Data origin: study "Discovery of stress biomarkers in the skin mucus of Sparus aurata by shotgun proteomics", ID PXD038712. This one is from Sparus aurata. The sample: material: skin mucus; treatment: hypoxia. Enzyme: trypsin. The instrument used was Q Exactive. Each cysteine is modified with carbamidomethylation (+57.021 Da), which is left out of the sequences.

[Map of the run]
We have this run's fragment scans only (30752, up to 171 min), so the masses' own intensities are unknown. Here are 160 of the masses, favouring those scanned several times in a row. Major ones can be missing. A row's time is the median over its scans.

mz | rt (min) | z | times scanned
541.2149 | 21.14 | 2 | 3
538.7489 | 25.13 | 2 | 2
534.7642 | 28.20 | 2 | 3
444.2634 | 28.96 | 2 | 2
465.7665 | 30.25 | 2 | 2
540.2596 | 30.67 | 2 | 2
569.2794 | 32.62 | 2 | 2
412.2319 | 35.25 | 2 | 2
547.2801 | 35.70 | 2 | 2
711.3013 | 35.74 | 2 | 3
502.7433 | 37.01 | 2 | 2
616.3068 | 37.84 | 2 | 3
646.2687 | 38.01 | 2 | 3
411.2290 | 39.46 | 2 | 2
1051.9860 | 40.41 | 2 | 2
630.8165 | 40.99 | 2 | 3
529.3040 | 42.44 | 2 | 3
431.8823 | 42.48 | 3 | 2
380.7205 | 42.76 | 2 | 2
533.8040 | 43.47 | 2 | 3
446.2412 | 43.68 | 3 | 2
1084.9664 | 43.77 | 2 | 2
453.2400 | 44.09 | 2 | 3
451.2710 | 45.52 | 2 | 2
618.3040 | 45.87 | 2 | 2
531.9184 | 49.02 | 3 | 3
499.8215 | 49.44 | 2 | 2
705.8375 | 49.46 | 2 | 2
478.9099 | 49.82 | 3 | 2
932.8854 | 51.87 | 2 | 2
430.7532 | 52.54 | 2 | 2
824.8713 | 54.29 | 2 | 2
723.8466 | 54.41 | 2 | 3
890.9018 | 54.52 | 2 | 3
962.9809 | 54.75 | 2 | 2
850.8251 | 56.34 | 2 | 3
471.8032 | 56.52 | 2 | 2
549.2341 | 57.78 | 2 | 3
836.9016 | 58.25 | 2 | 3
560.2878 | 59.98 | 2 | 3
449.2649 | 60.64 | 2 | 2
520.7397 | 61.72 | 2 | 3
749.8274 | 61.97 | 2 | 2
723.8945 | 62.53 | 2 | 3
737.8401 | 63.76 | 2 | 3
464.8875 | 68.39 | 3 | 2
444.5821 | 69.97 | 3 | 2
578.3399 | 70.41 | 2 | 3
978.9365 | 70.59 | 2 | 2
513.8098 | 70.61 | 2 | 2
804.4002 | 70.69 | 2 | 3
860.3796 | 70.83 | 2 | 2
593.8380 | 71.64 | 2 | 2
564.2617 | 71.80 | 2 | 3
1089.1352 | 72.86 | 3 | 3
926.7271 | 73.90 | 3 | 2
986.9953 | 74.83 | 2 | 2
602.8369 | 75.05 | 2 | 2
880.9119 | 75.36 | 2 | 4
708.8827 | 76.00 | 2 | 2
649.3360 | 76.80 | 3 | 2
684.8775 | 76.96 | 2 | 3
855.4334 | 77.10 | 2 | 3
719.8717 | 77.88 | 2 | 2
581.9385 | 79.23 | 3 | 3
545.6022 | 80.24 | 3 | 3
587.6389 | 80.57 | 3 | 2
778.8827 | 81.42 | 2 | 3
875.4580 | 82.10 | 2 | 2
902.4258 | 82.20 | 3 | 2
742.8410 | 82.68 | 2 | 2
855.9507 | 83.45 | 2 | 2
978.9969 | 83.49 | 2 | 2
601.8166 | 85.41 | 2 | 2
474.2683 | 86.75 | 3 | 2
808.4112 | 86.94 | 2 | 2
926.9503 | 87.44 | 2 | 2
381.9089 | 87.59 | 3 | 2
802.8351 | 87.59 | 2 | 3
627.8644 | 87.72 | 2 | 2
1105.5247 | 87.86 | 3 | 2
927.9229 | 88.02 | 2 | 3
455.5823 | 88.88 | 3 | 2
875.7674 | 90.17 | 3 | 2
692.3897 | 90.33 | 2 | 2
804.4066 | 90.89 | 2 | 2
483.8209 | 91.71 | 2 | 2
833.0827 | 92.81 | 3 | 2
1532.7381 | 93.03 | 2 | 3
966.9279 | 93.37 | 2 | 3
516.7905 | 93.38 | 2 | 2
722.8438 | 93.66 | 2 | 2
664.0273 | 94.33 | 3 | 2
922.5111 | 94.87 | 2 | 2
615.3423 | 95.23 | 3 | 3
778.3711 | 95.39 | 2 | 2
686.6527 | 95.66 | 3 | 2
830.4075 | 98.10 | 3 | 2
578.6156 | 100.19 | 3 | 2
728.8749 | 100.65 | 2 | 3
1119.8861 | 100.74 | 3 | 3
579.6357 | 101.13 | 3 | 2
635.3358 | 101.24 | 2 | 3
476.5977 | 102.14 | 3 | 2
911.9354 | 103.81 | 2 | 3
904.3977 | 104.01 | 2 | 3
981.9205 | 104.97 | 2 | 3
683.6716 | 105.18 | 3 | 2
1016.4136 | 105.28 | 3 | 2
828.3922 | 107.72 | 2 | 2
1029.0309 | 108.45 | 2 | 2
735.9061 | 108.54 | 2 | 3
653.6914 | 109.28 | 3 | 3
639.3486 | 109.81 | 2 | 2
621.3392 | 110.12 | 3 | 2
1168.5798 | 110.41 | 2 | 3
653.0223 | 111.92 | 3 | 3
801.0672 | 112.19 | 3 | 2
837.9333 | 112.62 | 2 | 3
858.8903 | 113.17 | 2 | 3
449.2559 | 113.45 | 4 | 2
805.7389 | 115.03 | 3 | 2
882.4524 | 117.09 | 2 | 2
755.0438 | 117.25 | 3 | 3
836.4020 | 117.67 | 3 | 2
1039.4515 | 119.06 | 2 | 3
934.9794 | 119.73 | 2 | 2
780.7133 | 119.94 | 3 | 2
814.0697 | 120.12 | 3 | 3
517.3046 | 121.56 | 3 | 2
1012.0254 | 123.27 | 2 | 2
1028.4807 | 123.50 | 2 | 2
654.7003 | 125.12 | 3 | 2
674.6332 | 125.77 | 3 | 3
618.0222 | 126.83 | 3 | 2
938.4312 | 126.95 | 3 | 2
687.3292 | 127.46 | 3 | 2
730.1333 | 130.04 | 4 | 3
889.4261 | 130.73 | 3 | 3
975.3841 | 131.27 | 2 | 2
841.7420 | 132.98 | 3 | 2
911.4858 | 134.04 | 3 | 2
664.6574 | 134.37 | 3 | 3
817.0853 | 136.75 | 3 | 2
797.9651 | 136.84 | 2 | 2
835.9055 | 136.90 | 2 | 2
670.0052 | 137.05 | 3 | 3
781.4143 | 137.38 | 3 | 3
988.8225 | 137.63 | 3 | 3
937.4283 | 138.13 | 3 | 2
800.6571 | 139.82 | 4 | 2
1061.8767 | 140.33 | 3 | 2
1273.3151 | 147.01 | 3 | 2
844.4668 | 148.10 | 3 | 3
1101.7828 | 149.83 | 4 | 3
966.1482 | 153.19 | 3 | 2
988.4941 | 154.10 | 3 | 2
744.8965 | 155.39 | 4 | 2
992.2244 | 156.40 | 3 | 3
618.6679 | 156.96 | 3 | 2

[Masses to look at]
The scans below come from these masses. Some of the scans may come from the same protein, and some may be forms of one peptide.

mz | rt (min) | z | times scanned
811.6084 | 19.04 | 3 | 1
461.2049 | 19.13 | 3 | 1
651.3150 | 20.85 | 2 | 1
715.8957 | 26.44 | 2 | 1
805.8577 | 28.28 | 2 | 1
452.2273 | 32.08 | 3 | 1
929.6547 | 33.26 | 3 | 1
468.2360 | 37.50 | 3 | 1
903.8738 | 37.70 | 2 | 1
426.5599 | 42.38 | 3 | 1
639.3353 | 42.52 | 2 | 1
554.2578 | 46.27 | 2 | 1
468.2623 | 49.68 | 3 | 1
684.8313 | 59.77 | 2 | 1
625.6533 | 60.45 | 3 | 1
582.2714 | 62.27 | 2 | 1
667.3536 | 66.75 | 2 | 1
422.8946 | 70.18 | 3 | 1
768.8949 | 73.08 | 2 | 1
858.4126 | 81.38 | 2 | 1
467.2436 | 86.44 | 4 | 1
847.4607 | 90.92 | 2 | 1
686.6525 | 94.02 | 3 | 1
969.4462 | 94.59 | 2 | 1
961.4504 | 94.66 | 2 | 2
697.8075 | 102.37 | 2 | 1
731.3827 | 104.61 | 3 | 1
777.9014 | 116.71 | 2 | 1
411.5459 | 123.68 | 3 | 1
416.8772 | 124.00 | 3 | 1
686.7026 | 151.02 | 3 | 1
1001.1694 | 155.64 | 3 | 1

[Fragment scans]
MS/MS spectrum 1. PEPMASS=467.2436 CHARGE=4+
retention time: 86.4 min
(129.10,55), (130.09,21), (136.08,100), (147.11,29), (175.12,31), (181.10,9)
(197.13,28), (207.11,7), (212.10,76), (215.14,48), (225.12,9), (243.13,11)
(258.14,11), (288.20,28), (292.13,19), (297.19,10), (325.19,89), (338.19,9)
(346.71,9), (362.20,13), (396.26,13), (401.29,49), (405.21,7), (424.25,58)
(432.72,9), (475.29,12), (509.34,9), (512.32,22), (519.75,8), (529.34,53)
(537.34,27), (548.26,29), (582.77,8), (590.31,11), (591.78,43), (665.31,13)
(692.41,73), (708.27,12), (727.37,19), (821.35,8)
Peak annotations: 325.19 [b3]; 212.10 [b2]; 424.25 [b4]; 129.10 [y1-H2O]; 591.78 [y11²⁺]; 548.26 [y10²⁺]; 147.11 [y1]; 537.34 [b5]; 130.09 [y1-NH3]; 292.13 [internal FSG]; 727.37 [y6]; 396.26 [a4]; 362.20 [y3]; 665.31 [y12²⁺]; 475.29 [y4]; 590.31 [y5]; 258.14 [y2-NH3]; 297.19 [a3]; 509.34 [a5]; 432.72 [y7²⁺]; 519.75 [y9²⁺]; 582.77 [y11-H2O²⁺]; 405.21 [internal LFSG]
Assignment: PNIVLFSGSSHHDLSQK (99%)
Source protein: ribose-phosphate diphosphokinase (LOC115577330, A0A671XCG2)

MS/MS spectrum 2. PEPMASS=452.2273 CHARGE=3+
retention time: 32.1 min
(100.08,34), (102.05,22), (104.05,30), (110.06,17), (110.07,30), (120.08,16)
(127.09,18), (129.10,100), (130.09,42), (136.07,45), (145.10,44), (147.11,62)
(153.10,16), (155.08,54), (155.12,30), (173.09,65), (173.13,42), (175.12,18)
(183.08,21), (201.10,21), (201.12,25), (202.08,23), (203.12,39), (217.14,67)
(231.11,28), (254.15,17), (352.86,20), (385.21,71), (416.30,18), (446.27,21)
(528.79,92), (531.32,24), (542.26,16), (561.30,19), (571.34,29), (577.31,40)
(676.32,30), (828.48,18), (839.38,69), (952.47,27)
Peak annotations: 129.10 [y1-H2O]; 839.38 [y7]; 173.09 [b2]; 147.11 [y1]; 155.08 [b2-H2O]; 136.07 [Y immonium]; 145.10 [a2]; 130.09 [y1-NH3]; 676.32 [y6]; 104.05 [M immonium]; 952.47 [y8]; 446.27 [y4]; 561.30 [y5]; 254.15 [b3-H2O]; 542.26 [y9²⁺]
Assignment: ATVMIYDDGNKK (99%)
Source protein: Vasodilator-stimulated phosphoprotein (vaspb, A0A671V2Q8)

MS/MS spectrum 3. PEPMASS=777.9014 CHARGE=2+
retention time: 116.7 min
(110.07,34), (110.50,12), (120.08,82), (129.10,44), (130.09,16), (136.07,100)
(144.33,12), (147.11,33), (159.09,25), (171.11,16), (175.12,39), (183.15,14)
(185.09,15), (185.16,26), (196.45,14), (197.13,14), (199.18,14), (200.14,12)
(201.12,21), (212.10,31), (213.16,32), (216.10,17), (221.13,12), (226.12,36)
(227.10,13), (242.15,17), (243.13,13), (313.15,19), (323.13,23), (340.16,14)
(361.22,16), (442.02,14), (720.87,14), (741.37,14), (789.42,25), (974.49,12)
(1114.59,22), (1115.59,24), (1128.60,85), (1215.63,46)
Peak annotations: 1128.60 [y9]; 1215.63 [y10]; 175.12 [y1]; 212.10 [b2]; 789.42 [y6]; 159.09 [W immonium]; 323.13 [b3-NH3]; 313.15 [internal PQS]; 361.22 [y3]; 340.16 [b3]; 720.87 [y12²⁺]
Assignment: NPQSPELWLESVR (99%)
Source protein: Pre-mRNA-processing factor 6 (PRPF6, A0A671WGW6)

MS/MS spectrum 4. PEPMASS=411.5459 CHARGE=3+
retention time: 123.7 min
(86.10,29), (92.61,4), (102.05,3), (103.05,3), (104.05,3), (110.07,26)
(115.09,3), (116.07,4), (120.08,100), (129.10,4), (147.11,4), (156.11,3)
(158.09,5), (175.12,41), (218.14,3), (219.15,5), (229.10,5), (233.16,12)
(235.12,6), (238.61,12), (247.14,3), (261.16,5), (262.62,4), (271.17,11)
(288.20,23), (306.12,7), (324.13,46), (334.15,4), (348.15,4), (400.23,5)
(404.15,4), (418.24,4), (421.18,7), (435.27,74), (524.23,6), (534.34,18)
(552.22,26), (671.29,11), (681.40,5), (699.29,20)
Peak annotations: 120.08 [F immonium]; 435.27 [y3]; 324.13 [b3]; 175.12 [y1]; 86.10 [L/I immonium]; 110.07 [H immonium]; 552.22 [b5]; 288.20 [y2]; 699.29 [b6]; 534.34 [y4]; 233.16 [internal FL-CO]; 671.29 [a6]; 271.17 [y2-NH3]; 421.18 [b4]; 306.12 [b3-H2O]; 524.23 [a5]; 235.12 [internal HP]; 261.16 [internal FL]; 229.10 [internal PM]; 158.09 [y1-NH3]; 681.40 [y5]; 219.15 [internal FV-CO]; 418.24 [y3-NH3]; 247.14 [internal FV]; 218.14 [y3²⁺]; 104.05 [M immonium]
Assignment: DAHPMFVFLR (99%)
Source protein: Glutathione peroxidase 1-like (GPX1, A0ACD6B6X8)

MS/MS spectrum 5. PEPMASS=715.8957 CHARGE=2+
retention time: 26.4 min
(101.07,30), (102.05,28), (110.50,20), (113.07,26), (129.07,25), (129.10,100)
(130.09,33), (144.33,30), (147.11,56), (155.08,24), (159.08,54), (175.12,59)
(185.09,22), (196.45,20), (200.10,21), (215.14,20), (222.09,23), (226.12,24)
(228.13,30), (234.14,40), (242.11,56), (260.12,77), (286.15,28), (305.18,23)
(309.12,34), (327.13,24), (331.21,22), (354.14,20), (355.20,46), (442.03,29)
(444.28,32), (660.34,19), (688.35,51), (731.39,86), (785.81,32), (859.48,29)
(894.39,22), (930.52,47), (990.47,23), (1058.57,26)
Peak annotations: 129.10 [y1-H2O]; 731.39 [y7]; 260.12 [b3]; 147.11 [y1]; 242.11 [b3-H2O]; 159.08 [b2]; 930.52 [y9]; 355.20 [b4-H2O]; 234.14 [y2]; 130.09 [y1-NH3]; 101.07 [Q immonium]; 859.48 [y8]; 1058.57 [y10]; 305.18 [y3]; 200.10 [internal QA]; 215.14 [internal TI]
Assignment: SATIQAKPDTLASK (99%)
Source protein: Uncharacterized LOC115576412 (LOC115576412, A0A671WK44)

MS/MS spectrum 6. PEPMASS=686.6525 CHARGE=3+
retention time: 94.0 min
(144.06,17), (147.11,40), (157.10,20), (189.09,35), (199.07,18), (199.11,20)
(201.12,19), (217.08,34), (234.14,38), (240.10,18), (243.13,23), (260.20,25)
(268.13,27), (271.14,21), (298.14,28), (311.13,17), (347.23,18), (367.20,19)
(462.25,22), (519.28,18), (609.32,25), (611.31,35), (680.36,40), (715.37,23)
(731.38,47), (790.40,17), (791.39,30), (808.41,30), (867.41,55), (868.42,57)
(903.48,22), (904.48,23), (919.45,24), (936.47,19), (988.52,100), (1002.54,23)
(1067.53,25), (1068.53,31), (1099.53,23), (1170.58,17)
Peak annotations: 680.36 [y6]; 147.11 [y1]; 234.14 [y2]; 189.09 [a2]; 217.08 [b2]; 791.39 [y7-NH3]; 808.41 [y7]; 298.14 [b3-H2O]; 609.32 [y5]; 919.45 [y8-NH3]; 1099.53 [y9]; 462.25 [y4]; 936.47 [y8]; 201.12 [internal TV]; 199.07 [b2-H2O]; 347.23 [y3]; 1170.58 [y10]; 790.40 [y7-H2O]
Assignment: DTVDNSQQAYQQAFDISK (99%)
Source protein: Tyrosine 3-monooxygenase/tryptophan 5-monooxygenase activation protein beta (YWHAB, A0A671XKB9)

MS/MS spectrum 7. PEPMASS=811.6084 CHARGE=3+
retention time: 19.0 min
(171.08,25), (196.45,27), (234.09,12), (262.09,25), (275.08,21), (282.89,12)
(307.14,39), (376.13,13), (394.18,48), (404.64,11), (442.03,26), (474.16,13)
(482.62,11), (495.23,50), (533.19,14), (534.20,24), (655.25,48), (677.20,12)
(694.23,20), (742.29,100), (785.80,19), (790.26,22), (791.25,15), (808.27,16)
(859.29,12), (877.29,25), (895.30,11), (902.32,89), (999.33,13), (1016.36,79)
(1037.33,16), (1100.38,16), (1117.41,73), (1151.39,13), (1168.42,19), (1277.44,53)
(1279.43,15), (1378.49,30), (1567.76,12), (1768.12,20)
Peak annotations: 742.29 [y6]; 902.32 [y7]; 1016.36 [y8]; 1117.41 [y9]; 1277.44 [y10]; 495.23 [y4]; 394.18 [y3]; 655.25 [y5]; 307.14 [y2]; 1378.49 [y11]; 262.09 [internal TC]; 877.29 [b9-H2O]; 534.20 [b5]; 790.26 [b8-H2O]; 275.08 [internal CN]; 694.23 [b6]; 1100.38 [y9-NH3]; 808.27 [b8]; 1037.33 [b10-H2O]; 791.25 [b8-NH3]; 999.33 [y8-NH3]; 376.13 [internal TCN]; 234.09 [internal TC-CO]; 677.20 [b6-NH3]; 895.30 [b9]
Assignment: TGTCNCGGSCTCTNCSCTSCK (99%)
Source protein: Metallothionein A (mta, P52727)

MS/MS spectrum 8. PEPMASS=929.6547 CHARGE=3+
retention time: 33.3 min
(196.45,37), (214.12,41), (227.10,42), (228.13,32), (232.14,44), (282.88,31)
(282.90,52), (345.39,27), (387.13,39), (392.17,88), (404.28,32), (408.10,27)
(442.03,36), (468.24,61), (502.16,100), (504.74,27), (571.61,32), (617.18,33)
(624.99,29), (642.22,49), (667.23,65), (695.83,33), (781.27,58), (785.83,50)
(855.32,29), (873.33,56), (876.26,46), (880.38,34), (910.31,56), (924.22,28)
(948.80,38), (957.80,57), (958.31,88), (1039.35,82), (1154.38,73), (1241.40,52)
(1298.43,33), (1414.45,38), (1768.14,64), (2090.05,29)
Peak annotations: 502.16 [internal PECD]; 392.17 [y3]; 958.31 [y16²⁺+i]; 1039.35 [y8]; 1154.38 [y9]; 667.23 [y5]; 781.27 [y6]; 957.80 [y16²⁺]; 873.33 [b8]; 910.31 [y7]; 1241.40 [y10]; 232.14 [y2]; 227.10 [internal PE]; 214.12 [b2]; 387.13 [internal PEC]; 948.80 [y16-H2O²⁺]; 1298.43 [y11]; 617.18 [internal PDCED]; 855.32 [b8-H2O]
Assignment: VNPECDGTPDCEDGSDEENCDCGR (90%)
Source protein: Suppressor of tumorigenicity 14 protein homolog (st14a, A0A671XMG9)

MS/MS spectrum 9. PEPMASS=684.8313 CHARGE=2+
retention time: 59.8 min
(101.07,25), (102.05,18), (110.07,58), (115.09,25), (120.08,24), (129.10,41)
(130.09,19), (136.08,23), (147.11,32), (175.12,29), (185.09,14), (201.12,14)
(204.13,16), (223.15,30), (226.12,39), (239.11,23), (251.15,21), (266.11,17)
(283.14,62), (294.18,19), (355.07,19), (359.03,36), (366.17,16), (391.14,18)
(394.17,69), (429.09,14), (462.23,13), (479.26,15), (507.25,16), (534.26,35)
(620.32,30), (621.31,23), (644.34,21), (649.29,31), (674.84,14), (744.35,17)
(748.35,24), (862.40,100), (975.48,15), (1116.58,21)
Peak annotations: 862.40 [y8]; 394.17 [b4]; 283.14 [internal GPQ]; 534.26 [y5]; 649.29 [y6]; 175.12 [y1]; 101.07 [Q immonium]; 748.35 [y7]; 266.11 [b3]; 507.25 [b5]; 366.17 [a4]; 975.48 [y9]; 479.26 [a5]
Assignment: (-17.03)-QGPQINVDGSQSR (99%)
Source protein: 2-amino-3-ketobutyrate coenzyme A ligase, mitochondrial (GCAT, A0A671YMF8)

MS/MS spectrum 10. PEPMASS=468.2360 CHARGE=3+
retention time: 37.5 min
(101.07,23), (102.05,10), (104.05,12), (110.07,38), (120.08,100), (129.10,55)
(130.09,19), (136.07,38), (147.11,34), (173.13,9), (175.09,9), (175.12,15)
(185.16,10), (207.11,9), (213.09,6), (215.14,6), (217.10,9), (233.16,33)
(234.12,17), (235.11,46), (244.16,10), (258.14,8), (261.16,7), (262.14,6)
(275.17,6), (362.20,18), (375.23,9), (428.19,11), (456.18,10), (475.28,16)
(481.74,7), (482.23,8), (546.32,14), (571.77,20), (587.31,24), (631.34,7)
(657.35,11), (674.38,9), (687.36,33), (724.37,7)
Peak annotations: 120.08 [F immonium]; 129.10 [y1-H2O]; 235.11 [internal FS]; 110.07 [H immonium]; 147.11 [y1]; 233.16 [a2]; 687.36 [y6]; 101.07 [Q immonium]; 571.77 [y11²⁺]; 130.09 [y1-NH3]; 362.20 [y3]; 475.28 [y4]; 217.10 [internal FS-H2O]; 207.11 [internal FS-CO]; 258.14 [y2-NH3]; 261.16 [b2]; 213.09 [internal PD]; 275.17 [y2]
Assignment: IFSGSSHPDLSQK (99%)
Source protein: a variant or close relative of ribose-phosphate diphosphokinase (LOC115577330, A0A671XCG2)

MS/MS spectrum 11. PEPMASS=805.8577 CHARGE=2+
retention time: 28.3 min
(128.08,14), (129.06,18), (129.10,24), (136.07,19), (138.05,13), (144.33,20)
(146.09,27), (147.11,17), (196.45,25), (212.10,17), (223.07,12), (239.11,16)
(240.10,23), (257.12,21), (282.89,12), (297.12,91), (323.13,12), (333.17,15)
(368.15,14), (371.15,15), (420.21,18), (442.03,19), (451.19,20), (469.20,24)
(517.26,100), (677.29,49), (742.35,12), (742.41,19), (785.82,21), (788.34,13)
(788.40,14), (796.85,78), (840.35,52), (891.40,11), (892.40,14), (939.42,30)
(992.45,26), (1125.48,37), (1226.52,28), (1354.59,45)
Peak annotations: 517.26 [y5]; 297.12 [b3-NH3]; 796.85 [parent-H2O²⁺]; 840.35 [y7]; 677.29 [y6]; 1354.59 [y13]; 1125.48 [y10]; 939.42 [y8]; 1226.52 [y11]; 469.20 [b5-NH3]; 129.10 [y1-H2O]; 240.10 [b2-NH3]; 257.12 [b2]; 136.07 [Y immonium]; 129.06 [internal GA]; 420.21 [y4]; 147.11 [y1]; 239.11 [b2-H2O]; 371.15 [internal PSGE]; 333.17 [y3]; 368.15 [b4-NH3]
Assignment: QQGATGEVYCPSGEK (99%)
Source protein: Interferon regulatory factor 2 binding protein 2 (IRF2BP2, A0A671VI52)

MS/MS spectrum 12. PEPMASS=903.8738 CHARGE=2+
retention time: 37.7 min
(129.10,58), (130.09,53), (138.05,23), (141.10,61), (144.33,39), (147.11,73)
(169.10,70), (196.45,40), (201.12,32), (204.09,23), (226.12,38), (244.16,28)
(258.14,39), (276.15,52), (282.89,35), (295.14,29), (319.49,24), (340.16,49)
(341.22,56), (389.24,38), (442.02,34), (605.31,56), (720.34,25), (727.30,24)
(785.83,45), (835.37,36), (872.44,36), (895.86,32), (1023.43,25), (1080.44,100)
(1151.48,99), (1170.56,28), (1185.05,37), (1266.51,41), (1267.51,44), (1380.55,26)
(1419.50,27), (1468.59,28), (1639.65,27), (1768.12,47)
Peak annotations: 1080.44 [y10]; 1151.48 [y11]; 147.11 [y1]; 169.10 [b2]; 141.10 [a2]; 129.10 [y1-H2O]; 605.31 [y5]; 130.09 [y1-NH3]; 276.15 [y2]; 340.16 [b4]; 1267.51 [y12+i]; 1266.51 [y12]; 258.14 [y2-H2O]; 389.24 [y3]; 226.12 [b3]; 835.37 [y7]; 1380.55 [y13]; 1023.43 [y9]; 720.34 [y6]; 727.30 [b8]
Assignment: PAGNSNDAGGMDDTDLEK (99%)
Source protein: Vasodilator-stimulated phosphoprotein (vaspb, A0A671V2Q8)

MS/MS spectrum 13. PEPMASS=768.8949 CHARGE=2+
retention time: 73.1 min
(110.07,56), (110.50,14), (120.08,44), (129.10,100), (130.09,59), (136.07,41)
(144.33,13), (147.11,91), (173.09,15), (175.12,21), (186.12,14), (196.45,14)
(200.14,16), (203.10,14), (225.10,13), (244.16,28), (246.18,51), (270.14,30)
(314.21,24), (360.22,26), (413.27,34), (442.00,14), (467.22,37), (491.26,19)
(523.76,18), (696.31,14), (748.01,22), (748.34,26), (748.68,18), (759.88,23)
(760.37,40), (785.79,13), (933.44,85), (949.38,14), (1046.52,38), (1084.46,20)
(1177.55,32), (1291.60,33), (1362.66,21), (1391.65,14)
Peak annotations: 129.10 [y1-H2O]; 147.11 [y1]; 933.44 [b7]; 130.09 [y1-NH3]; 246.18 [y2]; 136.07 [Y immonium]; 760.37 [parent-NH3²⁺]; 1046.52 [b8]; 467.22 [b7²⁺]; 1291.60 [b10]; 1177.55 [b9]; 360.22 [y3]; 759.88 [parent-H2O²⁺]; 491.26 [y4]; 523.76 [b8²⁺]
Assignment: QIREYQDLMNVK (40%) / QVREYQELMNVK (30%) / QLREYQDLMNVK (15%)
Source protein: Cytoskeletal type II keratin 8 (A0A1S6JYS2), if the peptide is right

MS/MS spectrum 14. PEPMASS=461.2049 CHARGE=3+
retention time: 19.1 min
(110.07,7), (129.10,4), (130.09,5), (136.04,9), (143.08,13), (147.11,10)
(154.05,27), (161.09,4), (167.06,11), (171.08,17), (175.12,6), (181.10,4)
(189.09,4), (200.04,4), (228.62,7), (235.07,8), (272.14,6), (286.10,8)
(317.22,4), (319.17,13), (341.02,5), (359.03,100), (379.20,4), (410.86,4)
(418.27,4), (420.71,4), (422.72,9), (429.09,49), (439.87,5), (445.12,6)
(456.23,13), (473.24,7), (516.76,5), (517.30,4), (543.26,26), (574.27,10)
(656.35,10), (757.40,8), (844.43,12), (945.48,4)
Peak annotations: 543.26 [y5]; 171.08 [b2-CH4SO]; 319.17 [y3]; 456.23 [y4]; 844.43 [y8]; 656.35 [y6]; 574.27 [y11²⁺]; 422.72 [y8²⁺]; 286.10 [b3-CH4SO]; 757.40 [y7]; 235.07 [b2]; 228.62 [y4²⁺]; 110.07 [H immonium]; 473.24 [y9²⁺]; 175.12 [y1]; 272.14 [y5²⁺]; 516.76 [y10²⁺]; 439.87 [parent-CH4SO³⁺]; 379.20 [y7²⁺]; 945.48 [y9]
Assignment: SM(+15.99)DSTSTLSHGSR (99%)
Source protein: Vasodilator-stimulated phosphoprotein (vaspb, A0A671V2Q8)

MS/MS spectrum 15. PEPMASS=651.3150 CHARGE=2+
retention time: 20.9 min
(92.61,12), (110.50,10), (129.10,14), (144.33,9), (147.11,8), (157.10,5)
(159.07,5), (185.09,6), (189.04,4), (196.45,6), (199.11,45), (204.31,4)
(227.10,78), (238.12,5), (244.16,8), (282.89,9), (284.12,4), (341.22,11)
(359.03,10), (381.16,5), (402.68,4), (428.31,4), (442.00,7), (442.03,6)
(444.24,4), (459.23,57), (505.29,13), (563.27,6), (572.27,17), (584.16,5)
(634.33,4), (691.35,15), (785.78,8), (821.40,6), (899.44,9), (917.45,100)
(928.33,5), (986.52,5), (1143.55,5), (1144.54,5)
Peak annotations: 917.45 [y9]; 227.10 [internal PE]; 459.23 [y9²⁺]; 199.11 [internal PE-CO]; 572.27 [y11²⁺]; 691.35 [y7]; 129.10 [y1-H2O]; 505.29 [y5]; 899.44 [y9-H2O]; 147.11 [y1]; 185.09 [internal SP]; 563.27 [y11-H2O²⁺]; 157.10 [internal SP-CO]; 238.12 [b3-H2O]; 159.07 [b2]; 1143.55 [y11]; 284.12 [internal PEG]; 634.33 [y6]
Assignment: ASPEPEGEGTVTK (99%)
Source protein: Interferon regulatory factor 2 binding protein 2 (IRF2BP2, A0A671VI52)

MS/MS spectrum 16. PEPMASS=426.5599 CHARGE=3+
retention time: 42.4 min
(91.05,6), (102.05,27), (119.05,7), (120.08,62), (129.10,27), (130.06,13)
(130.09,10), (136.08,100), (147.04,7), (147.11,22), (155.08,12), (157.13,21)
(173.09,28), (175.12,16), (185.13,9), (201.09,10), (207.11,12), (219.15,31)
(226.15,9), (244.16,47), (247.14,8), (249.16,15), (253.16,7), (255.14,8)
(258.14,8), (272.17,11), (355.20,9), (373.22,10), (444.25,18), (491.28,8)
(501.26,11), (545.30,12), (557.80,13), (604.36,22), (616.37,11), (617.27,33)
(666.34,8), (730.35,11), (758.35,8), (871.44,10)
Peak annotations: 136.08 [Y immonium]; 120.08 [F immonium]; 244.16 [y2]; 102.05 [E immonium]; 129.10 [y1-H2O]; 147.11 [y1]; 249.16 [a2]; 557.80 [y10²⁺]; 155.08 [internal PG]; 730.35 [y7-H2O]; 501.26 [y9²⁺]; 130.09 [y1-NH3]; 355.20 [y3-H2O]; 226.15 [y2-H2O]
Assignment: YIRPGNGFEPK (90%)
Source protein: Glutathione peroxidase 1-like (GPX1, A0ACD6B6X8)
Likely co-fragmented peptide: MRDVDLTATPR, 3+, precursor 425.56. Ions: 175.12 [y1]; 272.17 [y2]; 373.22 [y3]; 444.25 [y4]; 545.30 [y5]; 617.27 [b5]

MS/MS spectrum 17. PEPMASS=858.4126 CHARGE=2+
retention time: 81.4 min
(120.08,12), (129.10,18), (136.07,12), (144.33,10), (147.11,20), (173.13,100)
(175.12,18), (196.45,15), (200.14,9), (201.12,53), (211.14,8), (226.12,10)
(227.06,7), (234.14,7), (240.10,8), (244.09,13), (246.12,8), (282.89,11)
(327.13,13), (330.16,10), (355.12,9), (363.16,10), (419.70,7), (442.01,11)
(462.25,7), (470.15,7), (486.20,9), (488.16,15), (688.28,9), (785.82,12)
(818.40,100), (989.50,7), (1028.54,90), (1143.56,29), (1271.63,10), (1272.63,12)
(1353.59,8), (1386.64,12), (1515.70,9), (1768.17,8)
Peak annotations: 173.13 [a2]; 818.40 [y7]; 1028.54 [y9]; 201.12 [b2]; 1143.56 [y10]; 147.11 [y1]; 129.10 [y1-H2O]; 244.09 [internal DGA]; 1386.64 [y13]; 1272.63 [y12+i]; 1271.63 [y12]; 330.16 [b3]; 226.12 [internal PQ]; 688.28 [b7]; 486.20 [internal PQME]; 1515.70 [y14]; 211.14 [internal PL]; 462.25 [y4]
Assignment: TVEDGADPLPQMESVK (99%)
Source protein: Protein phosphatase 1E (PPM1E, A0A671ULI0)

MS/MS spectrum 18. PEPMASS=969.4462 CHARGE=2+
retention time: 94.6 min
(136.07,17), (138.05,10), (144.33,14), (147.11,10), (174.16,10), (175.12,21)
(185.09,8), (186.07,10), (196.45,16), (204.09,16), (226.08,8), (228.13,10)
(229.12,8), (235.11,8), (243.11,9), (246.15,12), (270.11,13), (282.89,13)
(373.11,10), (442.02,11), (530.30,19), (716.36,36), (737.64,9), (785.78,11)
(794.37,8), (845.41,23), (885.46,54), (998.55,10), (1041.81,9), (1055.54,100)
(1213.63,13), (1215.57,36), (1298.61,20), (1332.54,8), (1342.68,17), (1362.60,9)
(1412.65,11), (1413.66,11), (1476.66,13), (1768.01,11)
Peak annotations: 1055.54 [y10]; 1215.57 [y11]; 716.36 [y7]; 845.41 [y8]; 175.12 [y1]; 1298.61 [y12-CH4SO]; 530.30 [y5]; 1476.66 [y13]; 246.15 [y2]; 1413.66 [y13-CH4SO+i]; 1412.65 [y13-CH4SO]; 228.13 [internal VQ]; 243.11 [internal QN]; 1362.60 [y12]; 235.11 [b2]
Assignment: FSVQNM(+15.99)CPIEGEANVAR (99%)
Source protein: Aminoacyl tRNA synthetase complex interacting multifunctional protein 2 (AIMP2, A0A671XE01)

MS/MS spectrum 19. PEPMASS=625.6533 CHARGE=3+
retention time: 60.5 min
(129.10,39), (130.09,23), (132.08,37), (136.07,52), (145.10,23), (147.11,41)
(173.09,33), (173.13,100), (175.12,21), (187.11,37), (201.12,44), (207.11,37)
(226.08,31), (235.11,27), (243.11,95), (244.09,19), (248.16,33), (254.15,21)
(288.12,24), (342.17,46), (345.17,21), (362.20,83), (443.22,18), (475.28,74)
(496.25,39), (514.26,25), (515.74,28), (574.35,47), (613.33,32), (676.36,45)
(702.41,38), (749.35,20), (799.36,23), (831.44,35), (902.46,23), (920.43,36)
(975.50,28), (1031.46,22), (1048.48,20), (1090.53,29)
Peak annotations: 173.13 [internal VT-CO]; 243.11 [b2]; 362.20 [y3]; 475.28 [y4]; 574.35 [y5]; 342.17 [b3]; 201.12 [internal VT]; 147.11 [y1]; 496.25 [b5-H2O]; 129.10 [y1-H2O]; 702.41 [y6]; 831.44 [y7]; 173.09 [y3-NH3²⁺]; 248.16 [y2]; 613.33 [b6]; 226.08 [b2-NH3]; 1090.53 [y10]; 975.50 [y9]; 514.26 [b5]; 288.12 [internal TAD]; 130.09 [y1-NH3]; 345.17 [y3-NH3]; 244.09 [internal ADG]; 443.22 [b4]
Assignment: NQVTAVTADGSEQVINTK (99%)
Source protein: Dihydrolipoyl dehydrogenase (DLD, A0A671UEK6)

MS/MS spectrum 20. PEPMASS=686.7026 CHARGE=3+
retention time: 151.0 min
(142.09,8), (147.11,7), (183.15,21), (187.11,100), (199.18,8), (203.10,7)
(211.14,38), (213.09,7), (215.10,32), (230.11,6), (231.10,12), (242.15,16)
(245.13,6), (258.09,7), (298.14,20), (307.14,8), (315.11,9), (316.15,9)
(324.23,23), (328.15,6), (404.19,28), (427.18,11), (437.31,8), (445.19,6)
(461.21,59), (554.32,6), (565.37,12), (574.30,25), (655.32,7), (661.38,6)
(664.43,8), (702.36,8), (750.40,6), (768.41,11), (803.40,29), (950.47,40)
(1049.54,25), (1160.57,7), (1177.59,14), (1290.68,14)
Peak annotations: 187.11 [a2]; 461.21 [y4]; 950.47 [y8]; 211.14 [internal PL]; 215.10 [b2]; 803.40 [y7]; 404.19 [y3]; 574.30 [y5]; 1049.54 [y9]; 324.23 [internal PLI]; 183.15 [internal PL-CO]; 298.14 [b3-H2O]; 242.15 [internal LQ]; 1177.59 [y10]; 1290.68 [y11]; 565.37 [internal PLILQ]; 231.10 [internal TE]; 427.18 [b4-H2O]; 768.41 [b7]; 315.11 [internal GPC]; 316.15 [b3]; 702.36 [y6]; 307.14 [y2]; 437.31 [internal PLIL]; 664.43 [internal PLILQV]; 147.11 [y1]; 655.32 [b6]; 203.10 [internal TE-CO]; 1160.57 [y10-NH3]; 213.09 [internal TE-H2O]; 258.09 [internal PC]; 230.11 [internal TQ]; 445.19 [b4]; 328.15 [internal TEP]; 750.40 [b7-H2O]
Assignment: DVTEPLILQVFTQIGPCK (99%)
Source protein: Cytotoxic granule associated RNA binding protein TIA1 (tia1, A0A671XQA6)

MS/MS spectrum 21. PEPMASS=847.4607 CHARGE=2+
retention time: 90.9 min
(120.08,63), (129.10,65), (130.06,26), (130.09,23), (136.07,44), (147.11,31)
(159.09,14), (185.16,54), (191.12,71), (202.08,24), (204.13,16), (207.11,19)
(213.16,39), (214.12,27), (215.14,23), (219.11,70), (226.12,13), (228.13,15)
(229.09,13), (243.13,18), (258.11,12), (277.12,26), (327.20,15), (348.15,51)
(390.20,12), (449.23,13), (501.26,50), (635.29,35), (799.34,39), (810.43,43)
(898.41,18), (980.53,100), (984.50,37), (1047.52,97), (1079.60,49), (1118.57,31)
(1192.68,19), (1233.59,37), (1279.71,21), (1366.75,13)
Peak annotations: nothing assigned
Assignment: no reliable match

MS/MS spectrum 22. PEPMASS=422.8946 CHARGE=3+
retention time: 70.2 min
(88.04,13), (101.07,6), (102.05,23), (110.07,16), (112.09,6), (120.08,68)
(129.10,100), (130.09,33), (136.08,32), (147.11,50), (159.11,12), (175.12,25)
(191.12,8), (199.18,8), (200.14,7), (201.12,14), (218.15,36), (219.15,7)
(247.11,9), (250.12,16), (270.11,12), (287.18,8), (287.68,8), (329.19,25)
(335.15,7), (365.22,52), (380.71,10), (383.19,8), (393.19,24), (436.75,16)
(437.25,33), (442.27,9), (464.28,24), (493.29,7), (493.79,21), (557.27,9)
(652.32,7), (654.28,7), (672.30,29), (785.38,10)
Peak annotations: 129.10 [y1-H2O]; 120.08 [F immonium]; 365.22 [y3]; 147.11 [y1]; 218.15 [y2]; 130.09 [y1-NH3]; 136.08 [Y immonium]; 672.30 [b6-H2O]; 393.19 [b7-H2O²⁺]; 464.28 [y4]; 102.05 [a1]; 201.12 [y2-NH3]; 88.04 [D immonium]; 270.11 [internal PGD]; 785.38 [b7-H2O]; 557.27 [b5-H2O]; 383.19 [internal PGDL]; 200.14 [y2-H2O]
Assignment: EYKPGDLVFAK (90%)
Source protein: Heparin binding growth factor (HDGF, A0A671VY78)

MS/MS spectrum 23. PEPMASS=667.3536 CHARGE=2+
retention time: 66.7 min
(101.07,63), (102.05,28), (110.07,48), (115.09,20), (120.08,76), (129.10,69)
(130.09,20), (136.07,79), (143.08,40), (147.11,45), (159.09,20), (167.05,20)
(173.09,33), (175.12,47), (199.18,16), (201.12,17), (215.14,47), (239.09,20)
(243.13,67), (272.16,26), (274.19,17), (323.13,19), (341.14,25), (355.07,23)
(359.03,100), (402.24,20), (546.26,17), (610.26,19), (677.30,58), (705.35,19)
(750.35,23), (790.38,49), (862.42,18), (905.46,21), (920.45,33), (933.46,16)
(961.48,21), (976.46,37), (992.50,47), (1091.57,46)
Peak annotations: 243.13 [b2]; 101.07 [Q immonium]; 992.50 [y9]; 215.14 [a2]; 175.12 [y1]; 1091.57 [y10]; 102.05 [E immonium]; 905.46 [y8]; 705.35 [y6]
Assignment: LEVSSLQDTVSR (90%)
Source protein: C-Jun-amino-terminal kinase-interacting protein 4-like (si:dkey-17m8.1, A0A671Y3P3)

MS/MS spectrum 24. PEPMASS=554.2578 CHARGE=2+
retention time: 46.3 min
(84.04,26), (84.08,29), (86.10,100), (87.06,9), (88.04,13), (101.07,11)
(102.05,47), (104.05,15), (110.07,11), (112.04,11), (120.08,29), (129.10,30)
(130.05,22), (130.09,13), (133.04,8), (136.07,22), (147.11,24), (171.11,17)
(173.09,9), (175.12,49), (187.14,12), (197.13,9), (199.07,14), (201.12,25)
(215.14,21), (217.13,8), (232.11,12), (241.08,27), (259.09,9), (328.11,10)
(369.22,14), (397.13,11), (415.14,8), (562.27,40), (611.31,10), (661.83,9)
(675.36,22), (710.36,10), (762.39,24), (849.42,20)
Peak annotations: 86.10 [L/I immonium]; 175.12 [y1]; 102.05 [a1]; 562.27 [y4]; 241.08 [b2-H2O]; 84.04 [E-H2O immonium]; 201.12 [internal SI]; 762.39 [y6]; 130.05 [b1]; 675.36 [y5]; 849.42 [y7]; 101.07 [Q immonium]; 328.11 [b3-H2O]; 259.09 [b2]; 133.04 [C(cam) immonium]; 415.14 [b4-H2O]
Assignment: (+42.01)-SESSICQVR (99%)
Source protein: a variant or close relative of Vasodilator-stimulated phosphoprotein (vaspb, A0A671V2Q8)

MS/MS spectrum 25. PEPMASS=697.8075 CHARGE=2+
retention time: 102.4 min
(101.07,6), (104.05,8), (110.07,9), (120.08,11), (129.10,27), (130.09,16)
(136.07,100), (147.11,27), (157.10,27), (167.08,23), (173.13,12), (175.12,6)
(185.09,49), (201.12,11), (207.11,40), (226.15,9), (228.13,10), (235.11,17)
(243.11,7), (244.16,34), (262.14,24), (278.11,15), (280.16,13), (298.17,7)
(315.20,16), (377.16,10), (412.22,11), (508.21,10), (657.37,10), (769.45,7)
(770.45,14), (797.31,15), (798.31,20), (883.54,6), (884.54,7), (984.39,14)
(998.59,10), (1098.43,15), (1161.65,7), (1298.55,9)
Peak annotations: nothing assigned
Assignment: no peptide assigned

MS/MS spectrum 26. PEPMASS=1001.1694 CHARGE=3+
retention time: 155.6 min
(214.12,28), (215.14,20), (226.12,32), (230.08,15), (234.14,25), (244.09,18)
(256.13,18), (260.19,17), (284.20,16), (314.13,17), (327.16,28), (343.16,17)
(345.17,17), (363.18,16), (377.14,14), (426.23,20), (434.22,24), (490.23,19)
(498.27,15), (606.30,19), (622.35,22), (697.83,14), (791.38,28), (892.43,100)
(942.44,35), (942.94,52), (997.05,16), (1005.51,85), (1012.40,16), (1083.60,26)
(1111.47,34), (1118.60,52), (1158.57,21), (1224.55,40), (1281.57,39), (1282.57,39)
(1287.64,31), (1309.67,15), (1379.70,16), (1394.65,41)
Peak annotations: 892.43 [y9]; 1005.51 [y10]; 1118.60 [y11]; 942.94 [b16²⁺+i]; 1394.65 [b12]; 1224.55 [b10]; 1282.57 [b11+i]; 1281.57 [b11]; 942.44 [b16²⁺]; 1111.47 [b9]; 791.38 [y8]; 234.14 [y2]; 434.22 [y4]; 215.14 [a2]; 490.23 [internal LDNF]; 606.30 [y6]; 345.17 [y3-H2O]; 343.16 [internal LDN]; 1379.70 [y13]; 1012.40 [b8]; 363.18 [y3]; 284.20 [internal LGL]; 230.08 [internal DN]; 697.83 [b12²⁺]; 377.14 [internal DNF]
Assignment: ELEDICHDVLGLLDNFLITNATAAESK (99%)
Source protein: Tyrosine 3-monooxygenase/tryptophan 5-monooxygenase activation protein beta (YWHAB, A0A671XKB9)

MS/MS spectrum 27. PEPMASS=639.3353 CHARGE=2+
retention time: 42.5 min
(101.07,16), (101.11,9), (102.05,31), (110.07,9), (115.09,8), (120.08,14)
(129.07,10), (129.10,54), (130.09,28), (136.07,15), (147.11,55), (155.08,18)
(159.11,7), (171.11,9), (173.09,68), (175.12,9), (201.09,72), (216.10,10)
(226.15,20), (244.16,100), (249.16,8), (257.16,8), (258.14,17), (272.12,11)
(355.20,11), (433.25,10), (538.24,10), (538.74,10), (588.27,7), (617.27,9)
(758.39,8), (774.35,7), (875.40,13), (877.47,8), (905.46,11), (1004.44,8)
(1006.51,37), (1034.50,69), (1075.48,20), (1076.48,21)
Peak annotations: 244.16 [y2]; 1034.50 [b9]; 147.11 [y1]; 129.10 [y1-H2O]; 1006.51 [a9]; 102.05 [E immonium]; 130.09 [y1-NH3]; 226.15 [y2-H2O]; 136.07 [Y immonium]; 120.08 [F immonium]; 905.46 [b8]; 355.20 [y3-H2O]; 433.25 [b3]; 101.11 [K immonium]; 249.16 [a2]; 758.39 [b7]
Assignment: YIRPGNGFEPK (99%)
Source protein: Glutathione peroxidase 1-like (GPX1, A0ACD6B6X8)

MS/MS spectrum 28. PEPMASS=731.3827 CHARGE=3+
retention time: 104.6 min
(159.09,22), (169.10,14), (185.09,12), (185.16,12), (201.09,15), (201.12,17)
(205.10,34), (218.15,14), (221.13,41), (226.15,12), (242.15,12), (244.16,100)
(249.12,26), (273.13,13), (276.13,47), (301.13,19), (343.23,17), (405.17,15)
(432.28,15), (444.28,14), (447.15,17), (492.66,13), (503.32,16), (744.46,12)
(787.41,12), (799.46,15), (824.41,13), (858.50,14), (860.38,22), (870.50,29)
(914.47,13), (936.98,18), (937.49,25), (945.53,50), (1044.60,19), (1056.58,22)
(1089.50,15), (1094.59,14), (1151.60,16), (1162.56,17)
Peak annotations: 221.13 [a2]; 249.12 [b2]; 937.49 [b19²⁺]; 936.98 [y19²⁺]; 1151.60 [y12]; 1094.59 [y11]; 787.41 [y8]
Assignment: TFAPAMTAIHGPPITGPNVSGR (90%)
Source protein: Mediator complex subunit 15 (MED15, A0A671W2X2)

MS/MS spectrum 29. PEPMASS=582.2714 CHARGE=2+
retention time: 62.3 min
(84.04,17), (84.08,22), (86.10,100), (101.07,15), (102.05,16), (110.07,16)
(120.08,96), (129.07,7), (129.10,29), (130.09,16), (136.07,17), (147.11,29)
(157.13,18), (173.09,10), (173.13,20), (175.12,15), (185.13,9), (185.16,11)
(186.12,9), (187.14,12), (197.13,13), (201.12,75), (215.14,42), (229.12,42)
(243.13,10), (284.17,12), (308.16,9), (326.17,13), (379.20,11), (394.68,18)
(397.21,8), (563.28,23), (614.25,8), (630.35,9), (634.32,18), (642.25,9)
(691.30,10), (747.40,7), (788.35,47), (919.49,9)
Peak annotations: 86.10 [L/I immonium]; 120.08 [F immonium]; 201.12 [a2]; 788.35 [y6]; 229.12 [b2]; 147.11 [y1]; 129.10 [y1-H2O]; 84.08 [K-NH3 immonium]; 394.68 [y6²⁺]; 84.04 [E-H2O immonium]; 136.07 [Y immonium]; 102.05 [E immonium]; 110.07 [H immonium]; 130.09 [y1-NH3]; 284.17 [y2]; 691.30 [y5]; 642.25 [internal PYDEH]
Assignment: DLFPYDEHK (99%)
Source protein: Heparin binding growth factor (HDGF, A0A671VY78)
Likely co-fragmented peptide: EITALAPSTMK, 2+, precursor 581.31. Ions: 243.13 [b2]; 379.20 [y3]; 563.28 [y5]; 634.32 [y6]; 747.40 [y7]; 919.49 [y9]

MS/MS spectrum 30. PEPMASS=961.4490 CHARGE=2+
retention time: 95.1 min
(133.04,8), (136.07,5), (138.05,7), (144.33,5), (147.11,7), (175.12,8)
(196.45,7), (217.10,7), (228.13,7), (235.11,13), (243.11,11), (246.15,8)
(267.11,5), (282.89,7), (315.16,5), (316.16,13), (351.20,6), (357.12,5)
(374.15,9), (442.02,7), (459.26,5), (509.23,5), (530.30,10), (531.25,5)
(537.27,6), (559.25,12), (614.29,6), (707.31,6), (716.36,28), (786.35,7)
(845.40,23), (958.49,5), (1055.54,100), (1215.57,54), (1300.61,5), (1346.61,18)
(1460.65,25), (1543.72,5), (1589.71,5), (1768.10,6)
Compared with scan 18, the neutral mass is about 15.99 Da lighter. The peaks in common include scan 18's b2, y1, y2, y5, y7, y8, y10 and y11. Shifted by that mass: that scan's y12 to 1346.61, y13 to 1460.65.
Peak annotations: 1055.54 [y10]; 1215.57 [y11]; 716.36 [y7]; 1460.65 [y13]; 845.40 [y8]; 1346.61 [y12]; 316.16 [b3-H2O]; 235.11 [b2]; 559.25 [b5-NH3]; 243.11 [internal QN]; 530.30 [y5]; 374.15 [internal QNM]; 133.04 [C(cam) immonium]; 175.12 [y1]; 246.15 [y2]; 228.13 [internal VQ]; 217.10 [b2-H2O]; 707.31 [b6]; 315.16 [internal SVQ]; 958.49 [y9]; 459.26 [y4]
Assignment: FSVQNMCPIEGEANVAR (99%)
Source protein: Aminoacyl tRNA synthetase complex interacting multifunctional protein 2 (AIMP2, A0A671XE01)

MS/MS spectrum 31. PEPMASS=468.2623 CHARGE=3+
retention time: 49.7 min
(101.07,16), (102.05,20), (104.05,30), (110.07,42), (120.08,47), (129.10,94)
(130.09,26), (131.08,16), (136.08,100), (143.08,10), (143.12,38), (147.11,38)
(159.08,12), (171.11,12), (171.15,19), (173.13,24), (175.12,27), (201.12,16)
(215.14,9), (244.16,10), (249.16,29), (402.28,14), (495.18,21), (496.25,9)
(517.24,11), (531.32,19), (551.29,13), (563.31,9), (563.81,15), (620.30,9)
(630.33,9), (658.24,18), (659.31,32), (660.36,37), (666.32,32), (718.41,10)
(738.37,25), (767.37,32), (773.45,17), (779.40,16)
Peak annotations: 129.10 [y1-H2O]; 147.11 [y1]; 660.36 [y5]; 104.05 [M immonium]; 130.09 [y1-NH3]; 102.05 [E immonium]; 531.32 [y4]; 773.45 [y6]; 101.07 [Q immonium]; 563.81 [y9-NH3²⁺]; 402.28 [y3]; 517.24 [b4]; 563.31 [y9-H2O²⁺]; 630.33 [b5]
Assignment: MKQEILEEVRK (99%)
Source protein: Vasodilator-stimulated phosphoprotein (vaspb, A0A671V2Q8)

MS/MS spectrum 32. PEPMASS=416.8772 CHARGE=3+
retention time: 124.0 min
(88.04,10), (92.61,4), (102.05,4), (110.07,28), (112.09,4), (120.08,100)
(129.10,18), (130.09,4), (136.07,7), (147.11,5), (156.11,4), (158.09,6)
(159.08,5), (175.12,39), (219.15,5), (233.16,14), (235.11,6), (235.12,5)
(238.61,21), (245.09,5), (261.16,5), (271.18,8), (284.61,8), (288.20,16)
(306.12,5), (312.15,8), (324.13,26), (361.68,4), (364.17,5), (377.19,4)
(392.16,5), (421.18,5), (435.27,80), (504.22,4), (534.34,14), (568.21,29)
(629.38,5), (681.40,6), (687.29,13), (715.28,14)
Against scan 4, this peptide measures about 15.99 Da heavier. The peaks in common include that scan's b3, b4, y1, y2, y3, y4 and y5. Shifted by that mass: scan 4's b5 to 568.21, b6 to 715.28.
Peak annotations: 120.08 [F immonium]; 435.27 [y3]; 175.12 [y1]; 568.21 [b5]; 110.07 [H immonium]; 324.13 [b3]; 288.20 [y2]; 534.34 [y4]; 233.16 [internal FL-CO]; 715.28 [b6]; 687.29 [a6]; 88.04 [a1]; 284.61 [b5²⁺]; 271.18 [y2-NH3]; 158.09 [y1-NH3]; 681.40 [y5]; 159.08 [a2]; 245.09 [internal PM(+15.99)]; 421.18 [b4]; 392.16 [internal PM(+15.99)F]; 235.12 [internal HP]; 306.12 [b3-H2O]; 261.16 [internal FL]; 504.22 [b5-CH4SO]; 112.09 [R-NH3 immonium]
Assignment: DAHPM(+15.99)FVFLR (99%)
Source protein: Glutathione peroxidase 1-like (GPX1, A0ACD6B6X8)

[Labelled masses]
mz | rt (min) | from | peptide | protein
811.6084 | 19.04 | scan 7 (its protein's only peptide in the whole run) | TGTCNCGGSCTCTNCSCTSCK | mta (rests on one peptide)
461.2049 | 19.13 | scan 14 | SM(+15.99)DSTSTLSHGSR | vaspb
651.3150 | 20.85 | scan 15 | ASPEPEGEGTVTK | IRF2BP2
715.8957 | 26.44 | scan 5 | SATIQAKPDTLASK | Uncharacterized LOC115576412 (A0A671WK44)
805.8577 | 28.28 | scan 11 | QQGATGEVYCPSGEK | IRF2BP2
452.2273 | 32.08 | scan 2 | ATVMIYDDGNKK | vaspb
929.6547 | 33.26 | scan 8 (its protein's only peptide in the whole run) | VNPECDGTPDCEDGSDEENCDCGR | st14a (rests on one peptide)
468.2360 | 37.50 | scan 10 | IFSGSSHPDLSQK | a variant or close relative of ribose-phosphate diphosphokinase (A0A671XCG2)
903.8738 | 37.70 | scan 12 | PAGNSNDAGGMDDTDLEK | vaspb
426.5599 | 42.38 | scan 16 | YIRPGNGFEPK | GPX1
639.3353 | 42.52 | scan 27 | YIRPGNGFEPK | GPX1
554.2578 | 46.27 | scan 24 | (+42.01)-SESSICQVR | a variant or close relative of vaspb
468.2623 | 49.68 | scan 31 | MKQEILEEVRK | vaspb
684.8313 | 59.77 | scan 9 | (-17.03)-QGPQINVDGSQSR | GCAT
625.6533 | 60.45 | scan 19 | NQVTAVTADGSEQVINTK | DLD
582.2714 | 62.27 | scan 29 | DLFPYDEHK | HDGF
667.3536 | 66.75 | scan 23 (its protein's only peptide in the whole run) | LEVSSLQDTVSR | si:dkey-17m8.1 (rests on one peptide)
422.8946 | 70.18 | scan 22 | EYKPGDLVFAK | HDGF
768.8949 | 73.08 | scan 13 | QIREYQDLMNVK (only a guess) | Cytoskeletal type II keratin 8 (A0A1S6JYS2), if the peptide is right
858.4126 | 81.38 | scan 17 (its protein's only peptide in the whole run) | TVEDGADPLPQMESVK | PPM1E (rests on one peptide)
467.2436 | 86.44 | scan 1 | PNIVLFSGSSHHDLSQK | ribose-phosphate diphosphokinase (A0A671XCG2)
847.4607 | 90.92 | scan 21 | no label | -
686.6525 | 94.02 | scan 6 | DTVDNSQQAYQQAFDISK | YWHAB
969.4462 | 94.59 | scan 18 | FSVQNM(+15.99)CPIEGEANVAR | AIMP2
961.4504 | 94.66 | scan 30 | FSVQNMCPIEGEANVAR | AIMP2
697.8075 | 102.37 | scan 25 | no label | -
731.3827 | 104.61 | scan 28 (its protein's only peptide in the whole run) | TFAPAMTAIHGPPITGPNVSGR | MED15 (rests on one peptide)
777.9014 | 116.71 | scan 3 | NPQSPELWLESVR | PRPF6
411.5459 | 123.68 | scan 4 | DAHPMFVFLR | GPX1
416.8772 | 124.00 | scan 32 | DAHPM(+15.99)FVFLR | GPX1
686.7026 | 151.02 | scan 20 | DVTEPLILQVFTQIGPCK | tia1
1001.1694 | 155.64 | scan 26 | ELEDICHDVLGLLDNFLITNATAAESK | YWHAB

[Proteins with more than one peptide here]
- Scans 1 and 10: 2 peptides of ribose-phosphate diphosphokinase (LOC115577330, A0A671XCG2) or of its close relatives.
- Scans 2, 12, 14, 24 and 31: 5 peptides of Vasodilator-stimulated phosphoprotein (vaspb, A0A671V2Q8) or of its close relatives.
- Scans 4, 16, 27 and 32: 2 peptides of Glutathione peroxidase 1-like (GPX1, A0ACD6B6X8). These scans cover residues 85-95 and 108-117 of its 187 residues.
- Scans 6 and 26: 2 peptides of Tyrosine 3-monooxygenase/tryptophan 5-monooxygenase activation protein beta (YWHAB, A0A671XKB9). These scans cover residues 89-115 and 140-157 of its 244 residues.
- Scans 11 and 15: 2 peptides of Interferon regulatory factor 2 binding protein 2 (IRF2BP2, A0A671VI52). These scans cover residues 291-303 and 470-484 of its 517 residues.
- Scans 22 and 29: 2 peptides of Heparin binding growth factor (HDGF, A0A671VY78). These scans cover residues 9-19 and 62-70 of its 262 residues.